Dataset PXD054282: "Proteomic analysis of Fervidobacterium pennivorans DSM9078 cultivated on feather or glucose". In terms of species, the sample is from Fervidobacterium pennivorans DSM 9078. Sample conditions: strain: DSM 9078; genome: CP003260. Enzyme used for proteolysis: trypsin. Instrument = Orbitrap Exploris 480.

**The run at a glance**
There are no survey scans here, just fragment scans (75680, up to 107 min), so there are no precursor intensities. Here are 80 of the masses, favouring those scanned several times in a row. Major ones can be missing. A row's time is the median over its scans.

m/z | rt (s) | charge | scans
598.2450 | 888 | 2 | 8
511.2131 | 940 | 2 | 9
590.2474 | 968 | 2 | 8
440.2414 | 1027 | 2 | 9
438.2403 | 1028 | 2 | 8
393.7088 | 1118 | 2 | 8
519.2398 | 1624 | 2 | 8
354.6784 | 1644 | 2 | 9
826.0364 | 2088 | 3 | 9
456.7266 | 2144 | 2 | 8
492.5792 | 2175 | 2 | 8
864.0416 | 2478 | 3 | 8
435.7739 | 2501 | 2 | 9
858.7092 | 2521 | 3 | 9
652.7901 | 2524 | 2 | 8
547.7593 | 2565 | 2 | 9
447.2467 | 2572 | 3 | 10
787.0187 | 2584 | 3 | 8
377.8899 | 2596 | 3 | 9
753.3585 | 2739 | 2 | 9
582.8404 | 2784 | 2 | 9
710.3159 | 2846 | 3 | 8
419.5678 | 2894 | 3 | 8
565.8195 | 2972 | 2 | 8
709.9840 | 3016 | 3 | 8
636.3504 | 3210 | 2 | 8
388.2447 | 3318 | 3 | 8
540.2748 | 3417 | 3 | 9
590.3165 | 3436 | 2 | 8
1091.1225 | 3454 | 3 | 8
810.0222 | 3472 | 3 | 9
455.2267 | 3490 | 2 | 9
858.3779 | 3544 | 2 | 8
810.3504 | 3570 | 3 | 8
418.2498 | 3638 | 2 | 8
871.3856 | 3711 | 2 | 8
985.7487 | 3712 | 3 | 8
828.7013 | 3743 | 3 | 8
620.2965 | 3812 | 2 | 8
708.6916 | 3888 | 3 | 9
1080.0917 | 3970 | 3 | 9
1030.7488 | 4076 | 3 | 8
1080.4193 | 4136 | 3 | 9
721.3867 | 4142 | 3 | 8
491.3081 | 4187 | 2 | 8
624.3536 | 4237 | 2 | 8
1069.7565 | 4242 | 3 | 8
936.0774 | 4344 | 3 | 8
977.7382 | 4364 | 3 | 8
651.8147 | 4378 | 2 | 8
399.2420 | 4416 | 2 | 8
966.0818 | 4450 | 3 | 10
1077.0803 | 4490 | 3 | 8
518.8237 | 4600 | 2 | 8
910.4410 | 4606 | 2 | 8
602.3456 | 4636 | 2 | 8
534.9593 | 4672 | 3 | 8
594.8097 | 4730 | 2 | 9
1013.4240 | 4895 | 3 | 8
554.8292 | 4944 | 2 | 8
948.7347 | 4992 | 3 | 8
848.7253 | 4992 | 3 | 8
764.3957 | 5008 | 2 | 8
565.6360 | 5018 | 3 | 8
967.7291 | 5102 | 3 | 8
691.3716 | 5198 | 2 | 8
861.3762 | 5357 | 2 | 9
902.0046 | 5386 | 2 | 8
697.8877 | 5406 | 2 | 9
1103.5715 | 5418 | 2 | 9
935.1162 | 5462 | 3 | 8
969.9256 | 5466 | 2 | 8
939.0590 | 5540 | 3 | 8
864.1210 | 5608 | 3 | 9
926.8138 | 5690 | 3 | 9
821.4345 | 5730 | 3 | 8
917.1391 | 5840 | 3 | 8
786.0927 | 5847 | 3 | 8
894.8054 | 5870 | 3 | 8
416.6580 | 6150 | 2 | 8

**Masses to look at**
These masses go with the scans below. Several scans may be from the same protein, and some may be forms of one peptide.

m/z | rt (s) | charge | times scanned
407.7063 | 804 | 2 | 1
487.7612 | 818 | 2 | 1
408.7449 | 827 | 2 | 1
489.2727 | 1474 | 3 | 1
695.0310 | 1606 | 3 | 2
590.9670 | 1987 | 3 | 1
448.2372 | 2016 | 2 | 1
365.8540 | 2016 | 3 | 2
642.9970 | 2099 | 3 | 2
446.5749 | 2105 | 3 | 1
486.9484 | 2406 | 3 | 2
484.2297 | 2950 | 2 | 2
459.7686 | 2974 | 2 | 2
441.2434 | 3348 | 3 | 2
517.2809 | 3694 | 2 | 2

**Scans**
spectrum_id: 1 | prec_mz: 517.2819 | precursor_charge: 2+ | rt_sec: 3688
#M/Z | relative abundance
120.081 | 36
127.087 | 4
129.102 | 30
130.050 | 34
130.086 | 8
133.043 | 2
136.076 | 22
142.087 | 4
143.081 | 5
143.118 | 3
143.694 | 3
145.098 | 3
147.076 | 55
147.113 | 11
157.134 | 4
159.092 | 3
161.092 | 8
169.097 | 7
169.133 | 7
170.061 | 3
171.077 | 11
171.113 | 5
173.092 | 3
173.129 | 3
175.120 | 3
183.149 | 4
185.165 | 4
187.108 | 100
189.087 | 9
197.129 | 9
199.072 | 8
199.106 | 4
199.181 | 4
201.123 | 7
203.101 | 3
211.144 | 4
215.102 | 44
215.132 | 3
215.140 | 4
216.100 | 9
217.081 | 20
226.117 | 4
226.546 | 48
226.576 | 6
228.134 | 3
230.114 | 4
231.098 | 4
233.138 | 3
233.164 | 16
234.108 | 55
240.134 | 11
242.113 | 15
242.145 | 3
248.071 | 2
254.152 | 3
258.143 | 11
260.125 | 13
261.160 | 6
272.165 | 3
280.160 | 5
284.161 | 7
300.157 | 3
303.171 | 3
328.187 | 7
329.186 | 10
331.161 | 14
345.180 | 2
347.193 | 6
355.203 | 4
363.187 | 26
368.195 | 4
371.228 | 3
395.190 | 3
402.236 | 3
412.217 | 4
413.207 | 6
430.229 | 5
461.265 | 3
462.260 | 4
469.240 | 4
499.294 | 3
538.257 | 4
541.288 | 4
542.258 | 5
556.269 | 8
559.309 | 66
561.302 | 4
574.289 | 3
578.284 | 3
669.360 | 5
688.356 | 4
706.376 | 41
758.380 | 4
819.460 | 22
Peaks accounted for: {"y(1) +K": 147.11, "y(3) +SE": 363.19, "y(4) +V": 462.26, "y(5) +P": 559.31, "y(5)++": 280.16, "y(6) +F": 706.38, "y(7) +I": 819.46, "b(2) +DV": 215.10, "b(3) +I": 328.19, "y(1)-H2O": 129.10, "y(1)-NH3": 130.09, "y(2)-H2O": 258.14, "y(3)-H2O": 345.18, "a(2)": 187.11, "int. PVS": 284.16, "imm(F)": 120.08}
Peptide candidates:
1. DVIFPVSEK	99%
Source protein: ABC-type sugar transport system, periplasmic component (Ferpe_0452, H9UAP9)

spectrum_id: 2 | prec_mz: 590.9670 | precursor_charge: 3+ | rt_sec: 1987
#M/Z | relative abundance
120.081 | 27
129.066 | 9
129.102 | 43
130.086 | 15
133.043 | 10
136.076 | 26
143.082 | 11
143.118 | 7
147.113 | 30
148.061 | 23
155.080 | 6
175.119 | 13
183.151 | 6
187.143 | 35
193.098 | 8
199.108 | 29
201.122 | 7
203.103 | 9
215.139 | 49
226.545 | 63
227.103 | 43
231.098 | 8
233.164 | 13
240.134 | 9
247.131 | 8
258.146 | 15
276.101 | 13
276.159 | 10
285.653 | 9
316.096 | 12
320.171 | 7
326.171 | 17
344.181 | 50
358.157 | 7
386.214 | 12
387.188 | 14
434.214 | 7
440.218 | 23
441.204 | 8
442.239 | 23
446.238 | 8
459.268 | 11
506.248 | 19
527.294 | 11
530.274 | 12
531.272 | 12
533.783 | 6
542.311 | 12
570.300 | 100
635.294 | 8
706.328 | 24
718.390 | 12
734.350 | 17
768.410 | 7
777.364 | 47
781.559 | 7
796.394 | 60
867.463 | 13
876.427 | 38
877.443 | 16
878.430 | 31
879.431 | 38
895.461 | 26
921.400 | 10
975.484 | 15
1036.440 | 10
Peaks accounted for: {"y(1) +K": 147.11, "y(2) +E": 276.16, "y(3)++ +Q[+0.9840]": 203.10, "y(4) +T": 506.25, "y(5) +E": 635.29, "y(6) +A": 706.33, "y(7) +A": 777.36, "y(8) +V": 876.43, "y(9) +V": 975.48, "b(4)": 442.24, "b(5) +Q": 570.30, "b(5)++": 285.65, "b(7) +PE": 796.39, "b(8) +V": 895.46, "y(1)-H2O": 129.10, "y(1)-NH3": 130.09, "y(2)-H2O": 258.15, "y(3)-H2O": 387.19, "b(8)-H2O": 877.44, "b(8)-NH3": 878.43, "a(8)": 867.46, "int. PEV": 326.17}
Peptide candidates:
1. RGEVQPEVVAAETQ[+0.9840]EK	98%
Source protein: ABC-type sugar transport system, periplasmic component (Ferpe_0452, H9UAP9)

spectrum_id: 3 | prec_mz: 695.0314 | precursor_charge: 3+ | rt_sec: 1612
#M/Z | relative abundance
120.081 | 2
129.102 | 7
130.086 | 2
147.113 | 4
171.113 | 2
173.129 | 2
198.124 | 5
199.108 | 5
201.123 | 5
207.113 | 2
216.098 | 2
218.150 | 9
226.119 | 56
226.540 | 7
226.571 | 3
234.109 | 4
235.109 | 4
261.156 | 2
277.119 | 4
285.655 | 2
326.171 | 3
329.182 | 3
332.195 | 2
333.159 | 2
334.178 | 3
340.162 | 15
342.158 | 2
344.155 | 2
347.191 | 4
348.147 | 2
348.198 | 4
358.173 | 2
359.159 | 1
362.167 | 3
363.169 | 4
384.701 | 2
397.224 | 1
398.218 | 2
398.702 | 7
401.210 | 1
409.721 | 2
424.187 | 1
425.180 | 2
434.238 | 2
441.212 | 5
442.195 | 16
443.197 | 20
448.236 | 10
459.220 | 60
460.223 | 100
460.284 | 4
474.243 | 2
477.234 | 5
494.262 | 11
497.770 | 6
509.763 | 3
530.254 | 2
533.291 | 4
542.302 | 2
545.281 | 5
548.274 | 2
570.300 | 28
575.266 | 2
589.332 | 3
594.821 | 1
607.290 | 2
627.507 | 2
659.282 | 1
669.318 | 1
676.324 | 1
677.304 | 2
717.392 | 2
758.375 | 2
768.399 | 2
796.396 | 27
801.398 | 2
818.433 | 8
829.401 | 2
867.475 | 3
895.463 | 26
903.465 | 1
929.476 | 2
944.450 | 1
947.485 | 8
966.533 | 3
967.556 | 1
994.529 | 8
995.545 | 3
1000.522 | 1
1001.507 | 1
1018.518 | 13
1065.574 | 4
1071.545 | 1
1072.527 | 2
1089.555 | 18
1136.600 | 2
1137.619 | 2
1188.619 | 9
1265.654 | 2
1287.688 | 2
Against scan 2, this peptide measures about 312.19 Da heavier. The peaks in common include scan 2's b(5), b(5)++, b(7), b(8) and y(1). Moved by the same mass: that scan's y(4) to 818.43 (y(7) here), y(5) to 947.49 (y(8) here), y(6) to 1018.52 (y(9) here), y(7) to 1089.56 (y(10) here), y(8) to 1188.62 (y(11) here).
Peaks accounted for: {"y(1) +K": 147.11, "y(2) +N": 261.16, "y(3) +A": 332.20, "y(4) +K": 460.28, "y(5) +E": 589.33, "y(6) +Q": 717.39, "y(7) +T": 818.43, "y(7)++": 409.72, "y(8) +E": 947.49, "y(8)++": 474.24, "y(9) +A": 1018.52, "y(9)++": 509.76, "y(10) +A": 1089.56, "y(10)++": 545.28, "y(11) +V": 1188.62, "y(11)++": 594.82, "y(12) +V": 1287.69, "b(5)": 570.30, "b(5)++": 285.66, "b(6)++ +P": 334.18, "b(7) +E": 796.40, "b(7)++": 398.70, "b(8) +V": 895.46, "b(8)++": 448.24, "b(9) +V": 994.53, "b(9)++": 497.77, "b(10) +A": 1065.57, "b(10)++": 533.29, "b(11) +A": 1136.60, "b(12) +E": 1265.65, "y(1)-H2O": 129.10, "y(1)-NH3": 130.09, "y(7)-NH3": 801.40, "y(7)-NH3++": 401.21, "y(8)-H2O": 929.48, "y(9)-H2O": 1000.52, "y(9)-NH3": 1001.51, "y(10)-H2O": 1071.55, "y(10)-NH3": 1072.53, "b(17)-NH3++": 903.47, "a(5)": 542.30, "a(7)": 768.40, "a(8)": 867.48, "a(9)": 966.53, "int. PEV": 326.17, "int. EKA": 329.18, "int. ETQ": 359.16}
Peptide candidates:
1. RGEVQPEVVAAETQEKANK	99%
Source protein: ABC-type sugar transport system, periplasmic component (Ferpe_0452, H9UAP9)

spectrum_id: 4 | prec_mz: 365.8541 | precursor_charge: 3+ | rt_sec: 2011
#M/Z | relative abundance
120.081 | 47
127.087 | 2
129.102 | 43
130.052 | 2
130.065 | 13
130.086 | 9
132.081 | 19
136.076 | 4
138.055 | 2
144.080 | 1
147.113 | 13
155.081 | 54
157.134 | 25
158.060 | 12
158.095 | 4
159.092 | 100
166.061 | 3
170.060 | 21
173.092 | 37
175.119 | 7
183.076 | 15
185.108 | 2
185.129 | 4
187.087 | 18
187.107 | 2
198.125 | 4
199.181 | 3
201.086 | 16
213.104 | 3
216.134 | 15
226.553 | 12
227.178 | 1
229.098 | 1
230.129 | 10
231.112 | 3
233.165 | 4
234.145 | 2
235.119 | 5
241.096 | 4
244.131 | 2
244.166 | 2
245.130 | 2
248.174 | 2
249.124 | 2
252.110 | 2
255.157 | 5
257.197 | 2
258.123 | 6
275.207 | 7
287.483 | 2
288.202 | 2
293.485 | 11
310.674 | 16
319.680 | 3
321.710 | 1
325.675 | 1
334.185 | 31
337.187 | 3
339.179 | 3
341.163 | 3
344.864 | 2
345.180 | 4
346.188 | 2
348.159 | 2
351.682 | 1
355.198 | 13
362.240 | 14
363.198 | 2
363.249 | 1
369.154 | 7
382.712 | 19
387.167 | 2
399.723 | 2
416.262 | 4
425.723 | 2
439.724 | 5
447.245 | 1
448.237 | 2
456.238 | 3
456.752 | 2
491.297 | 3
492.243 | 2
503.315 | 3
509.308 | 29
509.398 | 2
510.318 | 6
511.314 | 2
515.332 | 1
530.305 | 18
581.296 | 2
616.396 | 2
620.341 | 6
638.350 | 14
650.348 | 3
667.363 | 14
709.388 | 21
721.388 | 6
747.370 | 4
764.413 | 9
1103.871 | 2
Peaks accounted for: {"y(1) +K": 147.11, "y(2) +K": 275.21, "y(3) +S": 362.24, "y(4) +F": 509.31, "y(4)++": 255.16, "y(5) +E": 638.35, "y(5)++": 319.68, "y(6) +A": 709.39, "y(6)++": 355.20, "y(7)++ +W": 448.24, "b(2) +EA": 201.09, "b(3) +W": 387.17, "y(1)-H2O": 129.10, "y(1)-NH3": 130.09, "y(2)-H2O": 257.20, "y(4)-H2O": 491.30, "y(5)-H2O": 620.34, "y(5)-H2O++": 310.67, "y(6)-H2O++": 346.19, "y(7)-NH3++": 439.72, "b(2)-H2O": 183.08, "b(3)-H2O": 369.15, "a(2)": 173.09, "int. SK-H2O": 198.13, "int. SK": 216.13, "int. AW-CO": 230.13, "int. AW": 258.12, "int. EFSK": 492.24, "imm(F)": 120.08, "imm(W)": 159.09}
Peptide candidates:
1. EAWAEFSKK	99%
Source protein: ABC-type sugar transport system, periplasmic component (Ferpe_0452, H9UAP9)

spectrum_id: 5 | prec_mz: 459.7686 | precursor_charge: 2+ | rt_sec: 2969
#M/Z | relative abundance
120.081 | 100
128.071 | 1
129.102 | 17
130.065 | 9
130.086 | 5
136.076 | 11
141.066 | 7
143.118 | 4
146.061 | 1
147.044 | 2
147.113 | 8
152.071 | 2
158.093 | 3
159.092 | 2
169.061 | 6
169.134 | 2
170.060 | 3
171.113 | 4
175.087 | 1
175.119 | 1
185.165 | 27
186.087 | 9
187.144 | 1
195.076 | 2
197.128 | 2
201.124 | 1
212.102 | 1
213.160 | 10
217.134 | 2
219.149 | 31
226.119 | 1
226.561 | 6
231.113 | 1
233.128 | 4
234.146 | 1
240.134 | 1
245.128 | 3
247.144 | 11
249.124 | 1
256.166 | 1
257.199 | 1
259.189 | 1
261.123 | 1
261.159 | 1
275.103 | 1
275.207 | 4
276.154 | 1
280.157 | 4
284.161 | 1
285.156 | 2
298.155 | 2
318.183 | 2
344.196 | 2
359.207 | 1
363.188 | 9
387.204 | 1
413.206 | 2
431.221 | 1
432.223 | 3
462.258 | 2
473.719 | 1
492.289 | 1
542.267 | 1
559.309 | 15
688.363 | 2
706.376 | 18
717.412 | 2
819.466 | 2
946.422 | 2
Against scan 1, the neutral mass is about 115.03 Da lighter. Recurring here: that scan's y(1), y(3), y(4), y(5), y(5)++, y(6) and y(7). Shifted by that mass: that scan's b(3) to 213.16 (b(2) here).
Peaks accounted for: {"y(1) +K": 147.11, "y(2) +E": 276.15, "y(3) +S": 363.19, "y(4) +V": 462.26, "y(5) +P": 559.31, "y(5)++": 280.16, "y(6) +F": 706.38, "y(7) +I": 819.47, "b(2) +VI": 213.16, "y(1)-H2O": 129.10, "y(1)-NH3": 130.09, "y(6)-H2O": 688.36, "a(2)": 185.17, "int. PV-CO": 169.13, "int. PV": 197.13, "int. FP-CO": 217.13, "int. FP": 245.13, "int. IF": 261.16, "int. PVS": 284.16, "int. FPV": 344.20, "int. PVSE": 413.21, "imm(F)": 120.08}
Peptide candidates:
1. VIFPVSEK	99%
Source protein: ABC-type sugar transport system, periplasmic component (Ferpe_0452, H9UAP9)

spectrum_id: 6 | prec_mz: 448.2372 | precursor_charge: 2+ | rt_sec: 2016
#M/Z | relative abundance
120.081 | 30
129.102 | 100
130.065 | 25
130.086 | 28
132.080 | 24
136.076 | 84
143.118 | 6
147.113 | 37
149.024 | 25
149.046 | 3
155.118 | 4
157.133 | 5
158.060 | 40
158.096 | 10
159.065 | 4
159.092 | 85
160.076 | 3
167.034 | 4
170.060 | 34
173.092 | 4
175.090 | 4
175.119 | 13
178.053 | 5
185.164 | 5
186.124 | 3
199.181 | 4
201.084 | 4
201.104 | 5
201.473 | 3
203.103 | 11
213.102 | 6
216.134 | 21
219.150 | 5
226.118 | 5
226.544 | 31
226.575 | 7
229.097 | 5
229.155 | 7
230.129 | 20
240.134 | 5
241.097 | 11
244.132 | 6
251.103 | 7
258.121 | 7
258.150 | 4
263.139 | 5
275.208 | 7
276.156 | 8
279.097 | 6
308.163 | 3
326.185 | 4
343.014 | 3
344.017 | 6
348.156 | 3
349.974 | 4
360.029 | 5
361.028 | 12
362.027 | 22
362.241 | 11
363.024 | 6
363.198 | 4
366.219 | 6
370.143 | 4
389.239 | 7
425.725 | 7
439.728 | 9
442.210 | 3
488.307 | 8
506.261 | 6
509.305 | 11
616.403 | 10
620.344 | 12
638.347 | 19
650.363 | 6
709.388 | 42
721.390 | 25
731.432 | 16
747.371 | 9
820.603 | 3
Relative to scan 4, this peptide measures about 200.08 Da lighter. The peaks in common include that scan's y(1), y(2), y(3), y(4), y(5) and y(6).
Peaks accounted for: {"y(1) +K": 147.11, "y(2) +K": 275.21, "y(3) +S": 362.24, "y(4) +F": 509.31, "y(5) +E": 638.35, "y(6) +A": 709.39, "b(2) +WA": 258.12, "y(1)-H2O": 129.10, "y(1)-NH3": 130.09, "y(5)-H2O": 620.34, "a(2)": 230.13, "precursor-NH3++": 439.73, "int. AEF": 348.16, "imm(F)": 120.08, "imm(W)": 159.09}
Peptide candidates:
1. WAEFSKK	99%
Source protein: ABC-type sugar transport system, periplasmic component (Ferpe_0452, H9UAP9)

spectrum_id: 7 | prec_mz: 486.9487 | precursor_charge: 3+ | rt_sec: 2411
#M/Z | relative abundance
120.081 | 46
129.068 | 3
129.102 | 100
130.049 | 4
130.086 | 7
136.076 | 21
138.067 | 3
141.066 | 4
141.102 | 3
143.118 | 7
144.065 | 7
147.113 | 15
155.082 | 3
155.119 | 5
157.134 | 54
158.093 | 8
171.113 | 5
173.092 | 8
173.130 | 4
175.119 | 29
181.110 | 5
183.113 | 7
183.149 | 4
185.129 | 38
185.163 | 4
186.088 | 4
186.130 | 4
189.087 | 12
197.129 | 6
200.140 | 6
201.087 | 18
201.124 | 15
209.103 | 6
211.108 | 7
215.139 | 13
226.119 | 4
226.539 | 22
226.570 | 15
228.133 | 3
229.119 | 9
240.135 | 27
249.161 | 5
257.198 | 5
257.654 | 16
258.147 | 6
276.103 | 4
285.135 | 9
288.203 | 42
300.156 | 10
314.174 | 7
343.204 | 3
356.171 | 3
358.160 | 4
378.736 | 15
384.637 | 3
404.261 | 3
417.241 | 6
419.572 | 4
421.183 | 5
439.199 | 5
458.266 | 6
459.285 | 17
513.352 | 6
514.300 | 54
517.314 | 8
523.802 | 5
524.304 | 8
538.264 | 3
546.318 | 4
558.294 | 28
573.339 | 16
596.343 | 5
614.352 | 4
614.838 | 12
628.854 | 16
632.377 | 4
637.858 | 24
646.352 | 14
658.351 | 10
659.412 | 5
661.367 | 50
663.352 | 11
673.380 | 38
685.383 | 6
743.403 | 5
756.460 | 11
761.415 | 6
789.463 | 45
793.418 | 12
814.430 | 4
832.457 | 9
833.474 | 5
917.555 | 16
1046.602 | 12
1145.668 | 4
Peaks accounted for: {"y(1) +R": 175.12, "y(2) +L": 288.20, "y(4) +PE": 514.30, "y(4)++": 257.65, "y(5) +F": 661.37, "y(6) +K": 789.46, "y(7) +K": 917.56, "y(7)++": 459.29, "y(8) +E": 1046.60, "y(8)++": 523.80, "y(9) +V": 1145.67, "y(9)++": 573.34, "y(10)++ +E": 637.86, "y(11)++ +A": 673.38, "b(2) +LA": 185.13, "b(3) +E": 314.17, "y(1)-NH3": 158.09, "y(10)-H2O++": 628.85, "a(2)": 157.13, "int. AE-CO": 173.09, "int. AE": 201.09, "int. EV-CO": 201.12, "int. EV-H2O": 211.11, "int. EV": 229.12, "int. EK-H2O": 240.14, "int. KK": 257.20, "int. EK": 258.15, "int. AEV": 300.16, "int. EVE": 358.16, "imm(F)": 120.08}
Peptide candidates:
1. LAEVEKKFPELR	99%
Source protein: ABC-type sugar transport system, periplasmic component (Ferpe_0452, H9UAP9)

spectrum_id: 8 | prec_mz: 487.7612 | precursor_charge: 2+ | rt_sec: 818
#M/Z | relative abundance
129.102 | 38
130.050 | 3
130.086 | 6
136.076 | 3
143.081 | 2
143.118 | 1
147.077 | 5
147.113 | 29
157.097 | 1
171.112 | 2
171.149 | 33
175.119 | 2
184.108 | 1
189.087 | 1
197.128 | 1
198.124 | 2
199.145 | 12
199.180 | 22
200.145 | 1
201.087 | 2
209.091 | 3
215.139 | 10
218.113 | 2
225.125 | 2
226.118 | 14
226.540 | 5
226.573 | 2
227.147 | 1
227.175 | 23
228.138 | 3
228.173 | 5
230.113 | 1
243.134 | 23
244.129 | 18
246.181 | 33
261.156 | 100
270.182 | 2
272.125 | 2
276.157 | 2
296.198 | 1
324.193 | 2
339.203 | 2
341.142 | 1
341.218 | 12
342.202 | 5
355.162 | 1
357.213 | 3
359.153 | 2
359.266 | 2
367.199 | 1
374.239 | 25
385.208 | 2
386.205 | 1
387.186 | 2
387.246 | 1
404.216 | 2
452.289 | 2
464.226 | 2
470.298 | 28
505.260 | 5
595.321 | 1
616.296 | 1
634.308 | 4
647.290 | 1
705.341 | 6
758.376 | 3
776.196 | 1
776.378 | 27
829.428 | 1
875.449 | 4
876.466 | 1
Peaks accounted for: {"y(1) +K": 147.11, "y(2) +E": 276.16, "y(3) +Q": 404.22, "y(4) +T": 505.26, "y(5) +E": 634.31, "y(6) +A": 705.34, "y(7) +A": 776.38, "y(8) +V": 875.45, "b(2) +VV": 199.15, "b(3) +A": 270.18, "b(4) +A": 341.22, "y(1)-H2O": 129.10, "y(1)-NH3": 130.09, "y(3)-H2O": 386.21, "y(3)-NH3": 387.19, "y(4)-H2O++": 244.13, "y(5)-H2O": 616.30, "y(7)-H2O": 758.38, "a(2)": 171.15, "int. AAE": 272.13}
Peptide candidates:
1. VVAAETQEK	99%
Source protein: ABC-type sugar transport system, periplasmic component (Ferpe_0452, H9UAP9)

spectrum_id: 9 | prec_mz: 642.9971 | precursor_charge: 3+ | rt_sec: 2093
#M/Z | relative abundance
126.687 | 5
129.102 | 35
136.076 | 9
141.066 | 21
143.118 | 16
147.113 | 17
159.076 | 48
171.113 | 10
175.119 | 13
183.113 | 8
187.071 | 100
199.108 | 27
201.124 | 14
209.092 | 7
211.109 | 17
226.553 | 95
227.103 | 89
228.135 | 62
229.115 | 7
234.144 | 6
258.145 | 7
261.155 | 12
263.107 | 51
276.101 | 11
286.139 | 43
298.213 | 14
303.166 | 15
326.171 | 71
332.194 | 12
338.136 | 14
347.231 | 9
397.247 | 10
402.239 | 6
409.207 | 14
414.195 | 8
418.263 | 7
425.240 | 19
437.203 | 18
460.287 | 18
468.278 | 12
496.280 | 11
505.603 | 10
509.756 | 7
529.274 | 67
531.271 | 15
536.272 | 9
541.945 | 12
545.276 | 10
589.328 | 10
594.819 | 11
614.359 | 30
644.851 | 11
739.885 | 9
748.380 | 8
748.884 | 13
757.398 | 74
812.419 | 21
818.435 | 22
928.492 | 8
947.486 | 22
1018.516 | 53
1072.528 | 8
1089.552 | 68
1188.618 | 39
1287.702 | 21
Compared with scan 3, the neutral mass is about 156.10 Da lighter. The peaks in common include scan 3's y(8), y(9), y(9)++, y(10), y(10)++, y(11), y(11)++ and y(12). Shifted by that mass: that scan's b(5) to 414.20 (b(4) here).
Peaks accounted for: {"y(1) +K": 147.11, "y(2) +N": 261.16, "y(3) +A": 332.19, "y(4) +K": 460.29, "y(5) +E": 589.33, "y(7) +TQ": 818.44, "y(8) +E": 947.49, "y(9) +A": 1018.52, "y(9)++": 509.76, "y(10) +A": 1089.55, "y(10)++": 545.28, "y(11) +V": 1188.62, "y(11)++": 594.82, "y(12) +V": 1287.70, "y(14)++ +PE": 757.40, "b(2) +GE": 187.07, "b(3) +V": 286.14, "b(4) +Q": 414.20, "y(1)-H2O": 129.10, "y(10)-NH3": 1072.53, "y(10)-H2O++": 536.27, "y(14)-H2O++": 748.38, "y(14)-NH3++": 748.88, "y(15)-H2O++": 812.42, "a(2)": 159.08, "a(3)": 258.15, "int. VA-CO": 143.12, "int. VA": 171.11, "int. PE-CO": 199.11, "int. PE-H2O": 209.09, "int. PE": 227.10, "int. VQ": 228.14, "int. PEV": 326.17, "int. PEVV": 425.24}
Peptide candidates:
1. GEVQPEVVAAETQEKANK	99%
Source protein: ABC-type sugar transport system, periplasmic component (Ferpe_0452, H9UAP9)

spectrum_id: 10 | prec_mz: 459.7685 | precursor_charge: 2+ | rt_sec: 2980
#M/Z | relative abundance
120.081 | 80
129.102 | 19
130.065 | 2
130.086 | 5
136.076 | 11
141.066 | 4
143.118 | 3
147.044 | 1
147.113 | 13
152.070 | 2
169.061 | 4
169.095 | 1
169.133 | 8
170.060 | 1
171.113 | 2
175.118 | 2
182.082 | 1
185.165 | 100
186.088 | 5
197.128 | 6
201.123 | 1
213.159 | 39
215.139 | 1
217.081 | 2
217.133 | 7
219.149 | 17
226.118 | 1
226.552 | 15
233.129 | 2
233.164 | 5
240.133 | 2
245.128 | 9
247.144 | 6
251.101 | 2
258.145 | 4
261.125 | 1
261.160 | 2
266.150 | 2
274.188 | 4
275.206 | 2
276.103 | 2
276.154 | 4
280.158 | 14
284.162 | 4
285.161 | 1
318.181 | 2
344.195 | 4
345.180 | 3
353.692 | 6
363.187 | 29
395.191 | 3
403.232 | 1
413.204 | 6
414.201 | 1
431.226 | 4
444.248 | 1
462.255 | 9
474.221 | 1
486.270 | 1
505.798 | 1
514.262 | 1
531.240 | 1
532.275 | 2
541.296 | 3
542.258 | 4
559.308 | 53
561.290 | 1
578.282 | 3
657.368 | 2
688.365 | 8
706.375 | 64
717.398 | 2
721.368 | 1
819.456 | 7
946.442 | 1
Same precursor as scan 5 and at about the same time. Shared peaks include that scan's y(1), y(2), y(3), y(4), y(5), y(5)++, y(6) and y(7).
Peaks accounted for: {"y(1) +K": 147.11, "y(2) +E": 276.15, "y(3) +S": 363.19, "y(4) +V": 462.26, "y(5) +P": 559.31, "y(5)++": 280.16, "y(6) +F": 706.38, "y(6)++": 353.69, "y(7) +I": 819.46, "b(2) +VI": 213.16, "y(1)-H2O": 129.10, "y(1)-NH3": 130.09, "y(2)-H2O": 258.15, "y(3)-H2O": 345.18, "y(4)-H2O": 444.25, "y(5)-H2O": 541.30, "y(6)-H2O": 688.37, "a(2)": 185.17, "int. PV-CO": 169.13, "int. PV": 197.13, "int. SE": 217.08, "int. FP-CO": 217.13, "int. IF-CO": 233.16, "int. FP": 245.13, "int. IF": 261.16, "int. PVS-H2O": 266.15, "int. PVS": 284.16, "int. FPV": 344.20, "int. PVSE": 413.20, "int. FPVS": 431.23, "imm(F)": 120.08}
Peptide candidates:
1. VIFPVSEK	99%
Source protein: ABC-type sugar transport system, periplasmic component (Ferpe_0452, H9UAP9)

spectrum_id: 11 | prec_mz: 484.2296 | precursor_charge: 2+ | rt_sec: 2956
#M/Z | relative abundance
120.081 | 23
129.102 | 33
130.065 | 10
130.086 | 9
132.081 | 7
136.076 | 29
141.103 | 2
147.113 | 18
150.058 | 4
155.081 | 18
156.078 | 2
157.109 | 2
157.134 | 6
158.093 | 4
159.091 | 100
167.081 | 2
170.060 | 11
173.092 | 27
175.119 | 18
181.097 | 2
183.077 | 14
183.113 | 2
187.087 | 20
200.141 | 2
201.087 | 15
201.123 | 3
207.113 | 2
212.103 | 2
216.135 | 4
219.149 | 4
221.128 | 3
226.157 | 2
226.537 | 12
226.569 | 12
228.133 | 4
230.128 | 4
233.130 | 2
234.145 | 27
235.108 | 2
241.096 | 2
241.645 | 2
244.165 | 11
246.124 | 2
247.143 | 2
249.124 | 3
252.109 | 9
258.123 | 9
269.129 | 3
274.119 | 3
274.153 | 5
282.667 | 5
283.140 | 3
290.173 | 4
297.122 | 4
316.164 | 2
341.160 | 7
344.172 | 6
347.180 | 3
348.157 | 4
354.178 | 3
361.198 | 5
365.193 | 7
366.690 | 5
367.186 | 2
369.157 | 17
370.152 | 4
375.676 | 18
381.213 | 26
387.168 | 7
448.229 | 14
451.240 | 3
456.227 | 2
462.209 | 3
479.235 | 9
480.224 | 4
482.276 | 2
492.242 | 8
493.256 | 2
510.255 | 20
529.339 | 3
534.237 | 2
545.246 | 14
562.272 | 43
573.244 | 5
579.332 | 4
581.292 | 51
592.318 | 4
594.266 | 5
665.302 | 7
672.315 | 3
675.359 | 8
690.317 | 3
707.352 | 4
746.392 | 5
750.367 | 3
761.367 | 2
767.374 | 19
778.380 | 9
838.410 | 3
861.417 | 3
Against scan 4, this peptide measures about 128.10 Da lighter. The peaks in common include scan 4's b(2), b(3) and y(1). Moved by the same mass: that scan's y(3) to 234.15 (y(2) here), y(4) to 381.21 (y(3) here), y(5) to 510.26 (y(4) here), y(6) to 581.29 (y(5) here).
Peaks accounted for: {"y(1) +K": 147.11, "y(2) +S": 234.15, "y(3) +F": 381.21, "y(4) +E": 510.26, "y(5) +A": 581.29, "y(6) +W": 767.37, "y(7) +A": 838.41, "b(2) +EA": 201.09, "b(3) +W": 387.17, "y(1)-H2O": 129.10, "y(1)-NH3": 130.09, "y(2)-H2O": 216.14, "y(4)-H2O": 492.24, "y(6)-NH3++": 375.68, "b(2)-H2O": 183.08, "b(3)-H2O": 369.16, "a(2)": 173.09, "int. FS-CO": 207.11, "int. AW-CO": 230.13, "int. FS": 235.11, "int. AW": 258.12, "int. AEF": 348.16, "int. WAEF": 534.24, "imm(F)": 120.08, "imm(W)": 159.09}
Peptide candidates:
1. EAWAEFSK	99%
Source protein: ABC-type sugar transport system, periplasmic component (Ferpe_0452, H9UAP9)

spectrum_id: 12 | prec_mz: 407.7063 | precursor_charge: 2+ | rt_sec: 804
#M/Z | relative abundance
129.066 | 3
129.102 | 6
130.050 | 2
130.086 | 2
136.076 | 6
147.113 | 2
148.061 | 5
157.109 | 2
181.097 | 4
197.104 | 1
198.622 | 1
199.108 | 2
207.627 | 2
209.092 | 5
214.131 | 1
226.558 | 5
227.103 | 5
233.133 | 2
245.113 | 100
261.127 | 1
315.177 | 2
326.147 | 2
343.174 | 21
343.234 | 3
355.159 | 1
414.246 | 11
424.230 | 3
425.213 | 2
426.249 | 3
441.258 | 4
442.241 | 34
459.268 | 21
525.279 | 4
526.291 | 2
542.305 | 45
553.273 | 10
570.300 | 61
Peaks accounted for: {"y(1) +E": 148.06, "y(2) +P": 245.11, "b(2) +RG": 214.13, "b(3) +E": 343.17, "b(4) +V": 442.24, "b(5) +Q": 570.30, "y(1)-H2O": 130.05, "y(2)-H2O": 227.10, "y(3)-H2O": 355.16, "b(2)-NH3": 197.10, "b(3)-NH3": 326.15, "b(4)-H2O": 424.23, "b(4)-NH3": 425.21, "b(5)-NH3": 553.27, "a(3)": 315.18, "a(4)": 414.25, "a(5)": 542.31}
Peptide candidates:
1. RGEVQPE	98%
Source protein: ABC-type sugar transport system, periplasmic component (Ferpe_0452, H9UAP9)

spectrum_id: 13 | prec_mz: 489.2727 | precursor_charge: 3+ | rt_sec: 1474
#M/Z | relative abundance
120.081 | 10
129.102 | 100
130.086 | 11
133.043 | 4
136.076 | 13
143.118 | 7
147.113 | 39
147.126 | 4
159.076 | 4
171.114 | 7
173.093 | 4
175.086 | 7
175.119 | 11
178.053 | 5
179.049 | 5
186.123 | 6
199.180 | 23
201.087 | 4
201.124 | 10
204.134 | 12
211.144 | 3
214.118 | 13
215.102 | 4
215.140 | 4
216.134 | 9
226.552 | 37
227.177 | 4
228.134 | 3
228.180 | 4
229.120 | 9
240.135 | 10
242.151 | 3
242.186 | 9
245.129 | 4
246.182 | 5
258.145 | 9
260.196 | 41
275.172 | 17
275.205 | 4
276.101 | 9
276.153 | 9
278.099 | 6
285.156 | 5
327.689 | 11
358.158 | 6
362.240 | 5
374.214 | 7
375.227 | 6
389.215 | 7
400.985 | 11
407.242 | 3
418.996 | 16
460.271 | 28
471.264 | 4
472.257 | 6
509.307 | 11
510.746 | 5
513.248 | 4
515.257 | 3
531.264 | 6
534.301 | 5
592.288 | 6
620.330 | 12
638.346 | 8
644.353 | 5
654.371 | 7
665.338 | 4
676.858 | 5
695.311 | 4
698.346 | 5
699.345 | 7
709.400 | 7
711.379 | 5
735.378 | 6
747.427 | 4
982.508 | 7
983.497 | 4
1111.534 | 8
Against scan 4, the neutral mass is about 370.26 Da heavier. The peaks in common include scan 4's y(1), y(2), y(3), y(4), y(5) and y(6).
Peaks accounted for: {"y(1) +K": 147.11, "y(2) +K": 275.21, "y(3) +S": 362.24, "y(4) +F": 509.31, "y(5) +E": 638.35, "y(6) +A": 709.40, "y(8) +AW[+15.9949]": 982.51, "y(9) +E": 1111.53, "y(10)++ +K": 620.33, "y(11)++ +I": 676.86, "b(2) +II": 227.18, "y(1)-H2O": 129.10, "y(1)-NH3": 130.09, "a(2)": 199.18, "imm(F)": 120.08}
Peptide candidates:
1. IIKEAW[+15.9949]AEFSKK	75%
Source protein: ABC-type sugar transport system, periplasmic component (Ferpe_0452, H9UAP9), if the peptide is right

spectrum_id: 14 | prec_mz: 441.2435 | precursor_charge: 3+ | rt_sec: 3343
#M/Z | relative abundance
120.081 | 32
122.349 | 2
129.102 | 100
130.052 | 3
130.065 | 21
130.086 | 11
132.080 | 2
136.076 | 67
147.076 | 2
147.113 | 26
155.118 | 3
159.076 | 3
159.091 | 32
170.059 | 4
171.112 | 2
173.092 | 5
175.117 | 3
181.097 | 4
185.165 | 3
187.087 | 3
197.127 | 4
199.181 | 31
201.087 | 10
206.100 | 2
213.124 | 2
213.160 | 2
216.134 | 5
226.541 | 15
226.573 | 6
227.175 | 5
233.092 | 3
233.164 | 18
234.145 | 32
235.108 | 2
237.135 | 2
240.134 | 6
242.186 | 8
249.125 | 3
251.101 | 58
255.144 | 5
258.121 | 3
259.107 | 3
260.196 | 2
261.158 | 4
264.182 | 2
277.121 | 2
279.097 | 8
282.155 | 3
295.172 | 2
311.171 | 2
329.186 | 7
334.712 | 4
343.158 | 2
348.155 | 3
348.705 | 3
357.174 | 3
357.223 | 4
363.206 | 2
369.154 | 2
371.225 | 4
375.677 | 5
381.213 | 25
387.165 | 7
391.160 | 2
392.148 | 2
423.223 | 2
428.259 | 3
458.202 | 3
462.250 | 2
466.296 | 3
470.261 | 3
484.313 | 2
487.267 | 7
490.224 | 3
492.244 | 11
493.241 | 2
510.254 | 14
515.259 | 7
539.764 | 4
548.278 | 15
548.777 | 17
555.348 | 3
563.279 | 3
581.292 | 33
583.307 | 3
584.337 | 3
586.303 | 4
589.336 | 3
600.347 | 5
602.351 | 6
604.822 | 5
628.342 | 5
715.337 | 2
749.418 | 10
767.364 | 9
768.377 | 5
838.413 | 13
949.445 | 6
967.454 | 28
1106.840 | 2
Compared with scan 11, the neutral mass is about 354.26 Da heavier. Recurring here: that scan's y(1), y(2), y(3), y(4), y(5), y(6) and y(7). Shifted by that mass: that scan's b(2) to 555.35 (b(5) here).
Peaks accounted for: {"y(1) +K": 147.11, "y(2) +S": 234.15, "y(3) +F": 381.21, "y(4) +E": 510.25, "y(5) +A": 581.29, "y(6) +W": 767.36, "y(7) +A": 838.41, "y(8) +E": 967.45, "y(9)++ +K": 548.28, "y(10)++ +I": 604.82, "b(2) +II": 227.18, "b(4) +KE": 484.31, "b(5) +A": 555.35, "y(1)-H2O": 129.10, "y(1)-NH3": 130.09, "y(2)-H2O": 216.13, "y(3)-H2O": 363.21, "y(4)-H2O": 492.24, "y(5)-H2O": 563.28, "y(6)-NH3++": 375.68, "y(8)-H2O": 949.45, "y(9)-NH3++": 539.76, "b(4)-H2O": 466.30, "b(8)-H2O++": 462.25, "a(2)": 199.18, "int. EA-CO": 173.09, "int. EA": 201.09, "int. FS": 235.11, "int. IK": 242.19, "int. AEF": 348.16, "int. EAW-H2O": 369.15, "int. EAW": 387.17, "int. EAWA": 458.20, "int. KEAW": 515.26, "imm(F)": 120.08, "imm(W)": 159.09, "y(9)++ M+1": 548.78}
Peptide candidates:
1. IIKEAWAEFSK	99%
Source protein: ABC-type sugar transport system, periplasmic component (Ferpe_0452, H9UAP9)

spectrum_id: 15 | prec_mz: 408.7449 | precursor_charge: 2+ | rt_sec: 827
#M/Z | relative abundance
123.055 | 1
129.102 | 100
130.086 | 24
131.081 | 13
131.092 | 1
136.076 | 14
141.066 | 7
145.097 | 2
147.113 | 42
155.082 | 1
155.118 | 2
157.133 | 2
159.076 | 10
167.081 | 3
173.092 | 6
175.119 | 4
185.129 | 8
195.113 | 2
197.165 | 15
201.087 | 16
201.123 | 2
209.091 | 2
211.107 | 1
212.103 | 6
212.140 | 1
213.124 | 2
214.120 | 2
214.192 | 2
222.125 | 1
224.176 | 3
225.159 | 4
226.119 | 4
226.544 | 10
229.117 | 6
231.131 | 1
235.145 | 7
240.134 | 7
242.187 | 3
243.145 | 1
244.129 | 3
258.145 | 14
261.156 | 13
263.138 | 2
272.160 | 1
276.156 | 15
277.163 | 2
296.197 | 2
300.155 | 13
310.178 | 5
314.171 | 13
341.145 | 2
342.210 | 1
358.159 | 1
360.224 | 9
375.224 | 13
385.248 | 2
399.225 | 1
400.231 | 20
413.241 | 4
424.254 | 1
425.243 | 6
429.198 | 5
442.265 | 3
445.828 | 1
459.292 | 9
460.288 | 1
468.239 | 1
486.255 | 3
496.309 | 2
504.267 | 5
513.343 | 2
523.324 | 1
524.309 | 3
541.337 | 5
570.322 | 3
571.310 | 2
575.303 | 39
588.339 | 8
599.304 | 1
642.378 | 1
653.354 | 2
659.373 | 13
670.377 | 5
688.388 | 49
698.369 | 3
Peaks accounted for: {"y(1) +K": 147.11, "y(2) +E": 276.16, "y(3) +V": 375.22, "y(4) +E": 504.27, "y(5) +A": 575.30, "y(6) +L": 688.39, "b(2) +KL": 242.19, "b(4) +AE": 442.27, "b(5) +V": 541.34, "b(6) +E": 670.38, "y(1)-H2O": 129.10, "y(1)-NH3": 130.09, "y(2)-H2O": 258.15, "y(4)-H2O": 486.26, "b(2)-H2O": 224.18, "b(2)-NH3": 225.16, "b(3)-NH3": 296.20, "b(4)-H2O": 424.25, "b(4)-NH3": 425.24, "b(4)-NH3++": 213.12, "b(5)-H2O": 523.32, "b(5)-NH3": 524.31, "b(6)-NH3": 653.35, "a(2)": 214.19, "a(5)": 513.34, "a(6)": 642.38, "precursor-NH3++": 400.23, "int. LA-CO": 157.13, "int. AE-CO": 173.09, "int. LA": 185.13, "int. AE": 201.09, "int. EV-CO": 201.12, "int. EV-H2O": 211.11, "int. EV": 229.12, "int. AEV": 300.16, "int. LAE": 314.17, "int. EVE": 358.16, "int. LAEV": 413.24, "int. AEVE": 429.20, "y(1)-NH3 M+1": 131.09}
Peptide candidates:
1. KLAEVEK	99%
Source protein: ABC-type sugar transport system, periplasmic component (Ferpe_0452, H9UAP9)
Probable co-eluting peptide: GTAEVVNK/2 at m/z 409.23, with b(2) 159.08, y(2) 261.16, y(3) 360.22, y(4) 459.29, y(5) 588.34, y(6) 659.37

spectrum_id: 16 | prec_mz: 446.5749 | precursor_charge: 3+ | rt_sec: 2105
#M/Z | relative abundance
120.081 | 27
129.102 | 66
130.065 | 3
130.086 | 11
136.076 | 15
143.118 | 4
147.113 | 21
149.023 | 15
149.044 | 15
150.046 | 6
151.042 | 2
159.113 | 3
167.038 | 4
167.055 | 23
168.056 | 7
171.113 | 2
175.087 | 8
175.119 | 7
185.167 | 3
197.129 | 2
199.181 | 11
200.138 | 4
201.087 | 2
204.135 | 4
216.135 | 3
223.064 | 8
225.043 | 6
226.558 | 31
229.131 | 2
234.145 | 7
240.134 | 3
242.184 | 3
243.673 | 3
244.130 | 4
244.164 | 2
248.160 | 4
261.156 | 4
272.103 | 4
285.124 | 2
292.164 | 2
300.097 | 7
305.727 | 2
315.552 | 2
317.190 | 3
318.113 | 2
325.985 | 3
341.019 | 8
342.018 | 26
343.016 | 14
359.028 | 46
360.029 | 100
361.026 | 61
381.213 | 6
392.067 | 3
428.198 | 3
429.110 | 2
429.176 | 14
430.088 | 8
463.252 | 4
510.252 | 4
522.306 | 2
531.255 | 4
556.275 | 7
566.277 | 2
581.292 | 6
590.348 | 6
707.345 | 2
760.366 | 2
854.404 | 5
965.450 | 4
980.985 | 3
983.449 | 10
Against scan 14, this peptide measures about 15.99 Da heavier. Shared peaks include scan 14's y(1), y(2), y(3), y(4) and y(5). Shifted by that mass, divided by the ion's charge: that scan's y(7) to 854.40, y(8) to 983.45, y(9)++ to 556.28.
Peaks accounted for: {"y(1) +K": 147.11, "y(2) +S": 234.15, "y(3) +F": 381.21, "y(4) +E": 510.25, "y(5) +A": 581.29, "y(7) +AW[+15.9949]": 854.40, "y(8) +E": 983.45, "y(9)++ +K": 556.28, "y(1)-H2O": 129.10, "y(1)-NH3": 130.09, "y(2)-H2O": 216.14, "a(2)": 199.18, "imm(F)": 120.08}
Peptide candidates:
1. IIKEAW[+15.9949]AEFSK	75%
Source protein: ABC-type sugar transport system, periplasmic component (Ferpe_0452, H9UAP9), if the peptide is right

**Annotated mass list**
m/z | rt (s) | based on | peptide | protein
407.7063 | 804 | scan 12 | RGEVQPE | ABC-type sugar transport system, periplasmic component (H9UAP9)
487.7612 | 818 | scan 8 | VVAAETQEK | ABC-type sugar transport system, periplasmic component (H9UAP9)
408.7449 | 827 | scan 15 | KLAEVEK | ABC-type sugar transport system, periplasmic component (H9UAP9)
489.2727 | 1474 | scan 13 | IIKEAW[+15.9949]AEFSKK (uncertain) | ABC-type sugar transport system, periplasmic component (H9UAP9), if the peptide is right
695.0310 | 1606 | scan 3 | RGEVQPEVVAAETQEKANK | ABC-type sugar transport system, periplasmic component (H9UAP9)
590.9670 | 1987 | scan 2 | RGEVQPEVVAAETQ[+0.9840]EK | ABC-type sugar transport system, periplasmic component (H9UAP9)
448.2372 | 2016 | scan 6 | WAEFSKK | ABC-type sugar transport system, periplasmic component (H9UAP9)
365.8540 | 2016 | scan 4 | EAWAEFSKK | ABC-type sugar transport system, periplasmic component (H9UAP9)
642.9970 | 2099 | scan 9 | GEVQPEVVAAETQEKANK | ABC-type sugar transport system, periplasmic component (H9UAP9)
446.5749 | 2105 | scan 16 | IIKEAW[+15.9949]AEFSK (uncertain) | ABC-type sugar transport system, periplasmic component (H9UAP9), if the peptide is right
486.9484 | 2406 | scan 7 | LAEVEKKFPELR | ABC-type sugar transport system, periplasmic component (H9UAP9)
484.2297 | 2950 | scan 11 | EAWAEFSK | ABC-type sugar transport system, periplasmic component (H9UAP9)
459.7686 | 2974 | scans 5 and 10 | VIFPVSEK | ABC-type sugar transport system, periplasmic component (H9UAP9)
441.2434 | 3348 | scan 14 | IIKEAWAEFSK | ABC-type sugar transport system, periplasmic component (H9UAP9)
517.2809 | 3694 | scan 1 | DVIFPVSEK | ABC-type sugar transport system, periplasmic component (H9UAP9)

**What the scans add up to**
- Scans 1, 2, 3, 4, 5, 6, 7, 8, 9, 10, 11, 12, 14 and 15: 13 peptides of ABC-type sugar transport system, periplasmic component (Ferpe_0452, H9UAP9). These scans cover residues 403-411 and 414-456 of its 462 residues. Scans 13 and 16 may belong here too.